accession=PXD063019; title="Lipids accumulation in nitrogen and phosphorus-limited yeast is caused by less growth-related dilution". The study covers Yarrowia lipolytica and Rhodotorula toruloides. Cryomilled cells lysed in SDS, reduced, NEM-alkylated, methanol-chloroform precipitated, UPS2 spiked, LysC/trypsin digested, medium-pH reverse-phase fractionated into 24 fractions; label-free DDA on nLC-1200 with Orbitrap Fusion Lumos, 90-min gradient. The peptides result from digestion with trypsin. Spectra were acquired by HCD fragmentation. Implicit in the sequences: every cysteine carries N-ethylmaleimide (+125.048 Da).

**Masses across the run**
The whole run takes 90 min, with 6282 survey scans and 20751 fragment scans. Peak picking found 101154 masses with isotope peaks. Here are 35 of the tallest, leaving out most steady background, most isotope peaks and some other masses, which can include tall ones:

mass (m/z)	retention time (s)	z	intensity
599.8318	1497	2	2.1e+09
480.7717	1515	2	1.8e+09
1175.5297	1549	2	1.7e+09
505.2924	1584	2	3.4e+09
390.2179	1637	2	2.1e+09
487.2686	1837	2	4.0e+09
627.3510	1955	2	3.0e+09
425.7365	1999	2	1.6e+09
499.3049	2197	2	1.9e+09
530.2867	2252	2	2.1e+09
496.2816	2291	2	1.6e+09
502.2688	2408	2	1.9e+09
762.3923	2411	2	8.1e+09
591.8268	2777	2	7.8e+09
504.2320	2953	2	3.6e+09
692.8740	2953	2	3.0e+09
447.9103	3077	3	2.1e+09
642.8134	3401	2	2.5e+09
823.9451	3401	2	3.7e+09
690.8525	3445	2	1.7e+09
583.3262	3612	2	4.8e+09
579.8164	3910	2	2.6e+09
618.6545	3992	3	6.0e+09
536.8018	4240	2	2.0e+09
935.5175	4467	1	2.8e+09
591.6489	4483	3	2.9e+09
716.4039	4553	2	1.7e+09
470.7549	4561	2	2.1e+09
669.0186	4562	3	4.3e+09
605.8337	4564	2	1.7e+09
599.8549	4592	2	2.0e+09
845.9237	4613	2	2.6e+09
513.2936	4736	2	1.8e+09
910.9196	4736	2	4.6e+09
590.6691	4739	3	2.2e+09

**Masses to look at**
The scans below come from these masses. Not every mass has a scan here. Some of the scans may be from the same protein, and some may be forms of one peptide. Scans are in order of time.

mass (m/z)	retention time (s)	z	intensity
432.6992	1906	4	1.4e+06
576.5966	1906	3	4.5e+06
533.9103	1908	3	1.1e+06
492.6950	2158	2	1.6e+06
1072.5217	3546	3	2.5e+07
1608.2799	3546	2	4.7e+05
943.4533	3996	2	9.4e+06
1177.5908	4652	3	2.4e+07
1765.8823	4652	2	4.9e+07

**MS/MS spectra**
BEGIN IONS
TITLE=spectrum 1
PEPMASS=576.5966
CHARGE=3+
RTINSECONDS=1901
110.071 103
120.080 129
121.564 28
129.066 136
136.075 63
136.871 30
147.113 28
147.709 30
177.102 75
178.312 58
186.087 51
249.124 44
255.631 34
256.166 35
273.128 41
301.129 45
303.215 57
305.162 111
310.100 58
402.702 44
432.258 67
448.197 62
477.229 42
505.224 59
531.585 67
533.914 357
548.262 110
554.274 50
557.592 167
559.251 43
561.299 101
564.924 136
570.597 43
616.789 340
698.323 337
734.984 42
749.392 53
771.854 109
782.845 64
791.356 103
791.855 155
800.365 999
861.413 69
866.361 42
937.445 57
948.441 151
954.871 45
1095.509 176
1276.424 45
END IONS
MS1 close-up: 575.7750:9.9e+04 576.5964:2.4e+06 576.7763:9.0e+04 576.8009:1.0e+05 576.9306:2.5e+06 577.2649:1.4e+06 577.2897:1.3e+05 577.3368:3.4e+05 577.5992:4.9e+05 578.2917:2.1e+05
Peptide candidates:
- GAGFYHFSGNEEERK	99%
From: Uncharacterized protein (FGENESH: predicted gene_1.302, A0A0K3CBC9)
Fragment ions:
- 110.071: imm H
- 120.080: imm F
- 129.066: b2
- 136.075: imm Y
- 147.113: y1
- 186.087: b3
- 301.129: internal-YH
- 303.215: y2
- 402.702: y6++
- 432.258: y3
- 448.197: internal-FYH
- 505.224: internal-GFYH
- 533.914: y13+++
- 548.262: y9++
- 557.592: y14+++
- 561.299: y4
- 570.597: precursor-H2O+++
- 616.789: y10++
- 698.323: y11++
- 771.854: y12++
- 791.356: y13-H2O++
- 791.855: y13-NH3++
- 800.365: y13++
- 861.413: y7
- 948.441: y8
- 1095.509: y9

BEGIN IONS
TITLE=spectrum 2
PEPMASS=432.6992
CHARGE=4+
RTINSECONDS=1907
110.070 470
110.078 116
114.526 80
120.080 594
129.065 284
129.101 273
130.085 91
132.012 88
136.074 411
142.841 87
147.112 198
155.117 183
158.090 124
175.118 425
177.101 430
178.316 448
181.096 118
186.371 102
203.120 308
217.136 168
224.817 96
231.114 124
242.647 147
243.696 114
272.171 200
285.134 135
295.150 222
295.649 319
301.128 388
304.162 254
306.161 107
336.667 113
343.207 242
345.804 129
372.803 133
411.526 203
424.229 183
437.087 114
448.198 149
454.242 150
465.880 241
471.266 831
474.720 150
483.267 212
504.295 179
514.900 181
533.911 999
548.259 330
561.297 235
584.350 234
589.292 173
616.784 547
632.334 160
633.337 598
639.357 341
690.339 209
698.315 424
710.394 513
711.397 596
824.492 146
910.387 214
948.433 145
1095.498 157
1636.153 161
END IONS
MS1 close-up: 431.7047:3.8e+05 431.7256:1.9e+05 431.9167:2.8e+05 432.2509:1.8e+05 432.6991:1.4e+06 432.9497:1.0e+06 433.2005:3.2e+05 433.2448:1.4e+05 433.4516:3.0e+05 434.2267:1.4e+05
Same neutral mass as scan 1, at another charge and at about the same time. Recurring here: scan 1's y1, y4, y8, y9, y9++, y10++, y11++ and y13+++.
Peptide candidates:
- GAGFYHFSGNEEERK	99%
From: Uncharacterized protein (FGENESH: predicted gene_1.302, A0A0K3CBC9)
Fragment ions:
- 110.070: imm H
- 120.080: imm F
- 129.065: b2
- 129.101: y1-H2O
- 130.085: y1-NH3
- 136.074: imm Y
- 147.112: y1
- 158.090: a3
- 336.667: y5-H2O++
- 411.526: y10+++
- 448.198: internal-FYH
- 465.880: y11+++
- 474.720: y8++
- 514.900: y12+++
- 533.911: y13+++
- 548.259: y9++
- 561.297: y4
- 616.784: y10++
- 690.339: y5
- 698.315: y11++
- 948.433: y8
- 1095.498: y9

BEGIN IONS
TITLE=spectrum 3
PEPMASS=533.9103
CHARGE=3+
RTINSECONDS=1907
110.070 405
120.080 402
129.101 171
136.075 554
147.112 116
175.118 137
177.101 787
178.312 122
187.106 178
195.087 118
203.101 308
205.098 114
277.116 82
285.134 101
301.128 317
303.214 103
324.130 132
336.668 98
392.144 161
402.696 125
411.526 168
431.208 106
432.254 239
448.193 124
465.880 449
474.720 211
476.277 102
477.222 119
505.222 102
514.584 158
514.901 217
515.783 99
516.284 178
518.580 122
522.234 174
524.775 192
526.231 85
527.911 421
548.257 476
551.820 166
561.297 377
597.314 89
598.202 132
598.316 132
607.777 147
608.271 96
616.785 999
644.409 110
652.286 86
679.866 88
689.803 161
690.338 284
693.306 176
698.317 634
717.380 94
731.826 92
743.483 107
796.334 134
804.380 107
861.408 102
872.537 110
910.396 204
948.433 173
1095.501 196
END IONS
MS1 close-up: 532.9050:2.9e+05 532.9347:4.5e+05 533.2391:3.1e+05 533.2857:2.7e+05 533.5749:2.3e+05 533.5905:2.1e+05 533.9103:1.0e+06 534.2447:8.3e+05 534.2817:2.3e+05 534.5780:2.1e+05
Compared with scan 2, the neutral mass is about 128.06 Da lighter. Recurring here: that scan's y8++, y9, y9++, y10++, y10+++, y11++, y11+++ and y12+++.
Peptide candidates:
- GFYHFSGNEEERK	99%
From: Uncharacterized protein (FGENESH: predicted gene_1.302, A0A0K3CBC9)
Fragment ions:
- 110.070: imm H
- 120.080: imm F
- 129.101: y1-H2O
- 136.075: imm Y
- 147.112: y1
- 177.101: a2
- 205.098: b2
- 285.134: internal-HF
- 301.128: internal-YH
- 303.214: y2
- 336.668: y5-H2O++
- 402.696: y6++
- 411.526: y10+++
- 431.208: y7++
- 432.254: y3
- 465.880: y11+++
- 474.720: y8++
- 477.222: a4
- 505.222: b4
- 514.901: y12+++
- 527.911: precursor-H2O+++
- 548.257: y9++
- 561.297: y4
- 607.777: y10-H2O++
- 608.271: y10-NH3++
- 616.785: y10++
- 652.286: b5
- 689.803: y11-NH3++
- 690.338: y5
- 698.317: y11++
- 796.334: b7
- 804.380: y6
- 861.408: y7
- 910.396: b8
- 948.433: y8
- 1095.501: y9

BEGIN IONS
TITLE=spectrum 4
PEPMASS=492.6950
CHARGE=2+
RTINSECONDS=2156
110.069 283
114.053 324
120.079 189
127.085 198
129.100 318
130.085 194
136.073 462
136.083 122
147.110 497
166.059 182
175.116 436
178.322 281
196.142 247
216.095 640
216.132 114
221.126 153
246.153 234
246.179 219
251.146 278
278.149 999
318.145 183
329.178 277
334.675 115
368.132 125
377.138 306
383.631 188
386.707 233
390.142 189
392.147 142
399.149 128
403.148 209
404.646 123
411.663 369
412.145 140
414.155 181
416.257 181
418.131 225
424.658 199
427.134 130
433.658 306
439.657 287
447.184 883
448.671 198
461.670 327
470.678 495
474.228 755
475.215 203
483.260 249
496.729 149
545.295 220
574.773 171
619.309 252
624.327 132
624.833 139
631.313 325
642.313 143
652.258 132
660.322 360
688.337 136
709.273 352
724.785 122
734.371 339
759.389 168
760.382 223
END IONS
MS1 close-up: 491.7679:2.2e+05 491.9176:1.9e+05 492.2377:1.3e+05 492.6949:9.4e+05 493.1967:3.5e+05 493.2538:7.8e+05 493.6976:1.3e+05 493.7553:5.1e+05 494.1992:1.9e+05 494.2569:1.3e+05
Peptide candidates: no reliable match

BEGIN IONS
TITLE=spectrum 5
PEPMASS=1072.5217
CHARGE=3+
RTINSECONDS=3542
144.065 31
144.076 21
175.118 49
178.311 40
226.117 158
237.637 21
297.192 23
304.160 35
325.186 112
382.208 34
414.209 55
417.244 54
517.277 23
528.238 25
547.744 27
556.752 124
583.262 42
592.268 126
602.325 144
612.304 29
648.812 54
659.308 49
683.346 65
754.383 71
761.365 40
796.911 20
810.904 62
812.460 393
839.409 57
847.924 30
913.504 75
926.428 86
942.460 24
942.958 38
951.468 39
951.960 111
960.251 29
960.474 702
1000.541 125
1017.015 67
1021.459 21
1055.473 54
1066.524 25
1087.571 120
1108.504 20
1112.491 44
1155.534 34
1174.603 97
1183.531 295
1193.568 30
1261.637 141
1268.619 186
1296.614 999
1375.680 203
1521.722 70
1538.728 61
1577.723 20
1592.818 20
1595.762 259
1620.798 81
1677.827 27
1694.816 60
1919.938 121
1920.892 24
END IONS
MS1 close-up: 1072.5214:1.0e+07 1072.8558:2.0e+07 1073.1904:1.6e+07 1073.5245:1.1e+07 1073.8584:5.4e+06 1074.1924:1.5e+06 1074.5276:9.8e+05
Peptide candidates:
- REQPTAAGDEGALPQVGYNSSSSTPIGQIER	99%
From: BY PROTMAP: gi|472581945|gb|EMS19653.1| zinc finger, Zim17-type [Rhodosporidium toruloides NP11] gi|647394992|emb|CDR36228.1| RHTO0S01e17040g1_1 [Rhodosporidium toruloides] (FGENESH: predicted gene_1.776, A0A0K3C8W3)
Fragment ions:
- 175.118: y1
- 226.117: internal-QP
- 304.160: y2
- 325.186: internal-PQV
- 382.208: internal-PQVG
- 414.209: b3
- 417.244: y3
- 528.238: b10++
- 547.744: b11-H2O++
- 556.752: b11++
- 583.262: b12-H2O++
- 592.268: b12++
- 602.325: y5
- 612.304: b5
- 648.812: b13++
- 683.346: b6
- 754.383: b7
- 761.365: b15++
- 810.904: b16++
- 812.460: y7
- 839.409: b17++
- 847.924: y16++
- 913.504: y8
- 926.428: b9
- 951.468: y18-H2O++
- 951.960: y18-NH3++
- 960.474: y18++
- 1000.541: y9
- 1017.015: y19++
- 1055.473: b10
- 1066.524: precursor-H2O+++
- 1087.571: y10
- 1108.504: b22++
- 1112.491: b11
- 1155.534: a12
- 1174.603: y11
- 1183.531: b12
- 1261.637: y12
- 1268.619: a13
- 1296.614: b13
- 1375.680: y13
- 1521.722: b15
- 1538.728: y14
- 1595.762: y15
- 1620.798: b16
- 1677.827: b17
- 1694.816: y16
- 1919.938: y18

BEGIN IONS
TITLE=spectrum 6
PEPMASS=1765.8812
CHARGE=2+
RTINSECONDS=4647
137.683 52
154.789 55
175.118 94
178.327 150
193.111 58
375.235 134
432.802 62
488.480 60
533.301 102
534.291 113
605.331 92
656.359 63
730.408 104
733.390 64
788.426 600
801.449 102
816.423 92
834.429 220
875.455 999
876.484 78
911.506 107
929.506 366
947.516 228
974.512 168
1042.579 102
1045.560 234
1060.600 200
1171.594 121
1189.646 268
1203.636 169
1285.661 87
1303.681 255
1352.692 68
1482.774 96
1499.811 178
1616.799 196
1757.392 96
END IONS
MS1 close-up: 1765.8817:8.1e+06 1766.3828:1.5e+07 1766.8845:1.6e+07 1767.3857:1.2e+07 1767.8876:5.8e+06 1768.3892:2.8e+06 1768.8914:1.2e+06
Peptide candidates:
- AYSLVAQTILENPVPSGSSPSGGDSAAVSPSASASIR	99%
From: BY PROTMAP: gi|647401354|emb|CDR47528.1| RHTO0S14e04896g1_1 [Rhodosporidium toruloides] (FGENESH: predicted gene_2.699, A0A0K3C7H8)
Fragment ions:
- 175.118: y1
- 375.235: y3
- 533.301: y5
- 534.291: b5
- 605.331: b6
- 733.390: b7
- 788.426: y8
- 816.423: b8-H2O
- 834.429: b8
- 875.455: y9
- 929.506: b9-H2O
- 947.516: b9
- 974.512: y10
- 1042.579: b10-H2O
- 1045.560: y11
- 1060.600: b10
- 1189.646: b11
- 1203.636: y13
- 1285.661: b12-H2O
- 1303.681: b12
- 1482.774: b14-NH3
- 1499.811: b14
- 1616.799: y18
- 1757.392: precursor-NH3++

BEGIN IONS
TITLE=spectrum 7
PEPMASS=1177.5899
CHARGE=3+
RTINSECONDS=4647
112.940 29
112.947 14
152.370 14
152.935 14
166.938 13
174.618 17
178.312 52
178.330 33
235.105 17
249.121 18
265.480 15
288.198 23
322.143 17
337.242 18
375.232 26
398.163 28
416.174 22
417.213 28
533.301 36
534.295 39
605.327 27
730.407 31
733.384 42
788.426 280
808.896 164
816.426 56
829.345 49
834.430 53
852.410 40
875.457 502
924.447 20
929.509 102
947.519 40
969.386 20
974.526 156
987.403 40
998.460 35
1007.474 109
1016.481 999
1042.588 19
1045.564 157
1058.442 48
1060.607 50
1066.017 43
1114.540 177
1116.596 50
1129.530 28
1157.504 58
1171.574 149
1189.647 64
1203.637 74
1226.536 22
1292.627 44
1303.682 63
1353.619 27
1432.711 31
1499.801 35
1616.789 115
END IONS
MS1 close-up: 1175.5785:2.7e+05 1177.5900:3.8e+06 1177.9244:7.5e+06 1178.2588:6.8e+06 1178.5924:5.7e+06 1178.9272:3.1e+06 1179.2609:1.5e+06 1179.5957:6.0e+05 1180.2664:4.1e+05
Same neutral mass as scan 6, at another charge and at about the same time. The peaks in common include scan 6's y3, y5, y8, y9, y10, y11, y13 and y18.
Peptide candidates:
- AYSLVAQTILENPVPSGSSPSGGDSAAVSPSASASIR	99%
From: BY PROTMAP: gi|647401354|emb|CDR47528.1| RHTO0S14e04896g1_1 [Rhodosporidium toruloides] (FGENESH: predicted gene_2.699, A0A0K3C7H8)
Fragment ions:
- 235.105: b2
- 288.198: y2
- 322.143: b3
- 375.232: y3
- 417.213: b4-H2O
- 533.301: y5
- 534.295: b5
- 605.327: b6
- 733.384: b7
- 788.426: y8
- 808.896: y18++
- 816.426: b8-H2O
- 834.430: b8
- 852.410: y19++
- 875.457: y9
- 924.447: y21++
- 929.509: b9-H2O
- 947.519: b9
- 974.526: y10
- 1007.474: y23-H2O++
- 1016.481: y23++
- 1042.588: b10-H2O
- 1045.564: y11
- 1060.607: b10
- 1066.017: y24++
- 1114.540: y25++
- 1116.596: y12
- 1171.574: y26++
- 1189.647: b11
- 1203.637: y13
- 1292.627: y28++
- 1303.682: b12
- 1432.711: y16
- 1499.801: b14
- 1616.789: y18

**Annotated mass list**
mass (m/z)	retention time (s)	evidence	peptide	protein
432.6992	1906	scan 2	GAGFYHFSGNEEERK	Uncharacterized protein (A0A0K3CBC9)
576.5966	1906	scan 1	GAGFYHFSGNEEERK	Uncharacterized protein (A0A0K3CBC9)
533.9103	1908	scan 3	GFYHFSGNEEERK	Uncharacterized protein (A0A0K3CBC9)
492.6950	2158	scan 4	not assigned	-
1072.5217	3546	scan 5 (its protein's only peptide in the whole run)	REQPTAAGDEGALPQVGYNSSSSTPIGQIER	BY PROTMAP: gi|472581945|gb|EMS19653.1| zinc finger, Zim17-type [Rhodosporidium toruloides NP11] gi|647394992|emb|CDR36228.1| RHTO0S01e17040g1_1 [Rhodosporidium toruloides] (A0A0K3C8W3) (rests on one peptide)
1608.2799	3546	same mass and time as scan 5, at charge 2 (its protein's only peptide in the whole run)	REQPTAAGDEGALPQVGYNSSSSTPIGQIER	BY PROTMAP: gi|472581945|gb|EMS19653.1| zinc finger, Zim17-type [Rhodosporidium toruloides NP11] gi|647394992|emb|CDR36228.1| RHTO0S01e17040g1_1 [Rhodosporidium toruloides] (A0A0K3C8W3) (rests on one peptide)
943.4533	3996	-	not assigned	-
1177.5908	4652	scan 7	AYSLVAQTILENPVPSGSSPSGGDSAAVSPSASASIR	BY PROTMAP: gi|647401354|emb|CDR47528.1| RHTO0S14e04896g1_1 [Rhodosporidium toruloides] (A0A0K3C7H8)
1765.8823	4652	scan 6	AYSLVAQTILENPVPSGSSPSGGDSAAVSPSASASIR	BY PROTMAP: gi|647401354|emb|CDR47528.1| RHTO0S14e04896g1_1 [Rhodosporidium toruloides] (A0A0K3C7H8)

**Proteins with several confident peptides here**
- Scans 1, 2 and 3: 2 peptides of Uncharacterized protein (FGENESH: predicted gene_1.302, A0A0K3CBC9). These scans cover residues 273-287 of its 346 residues.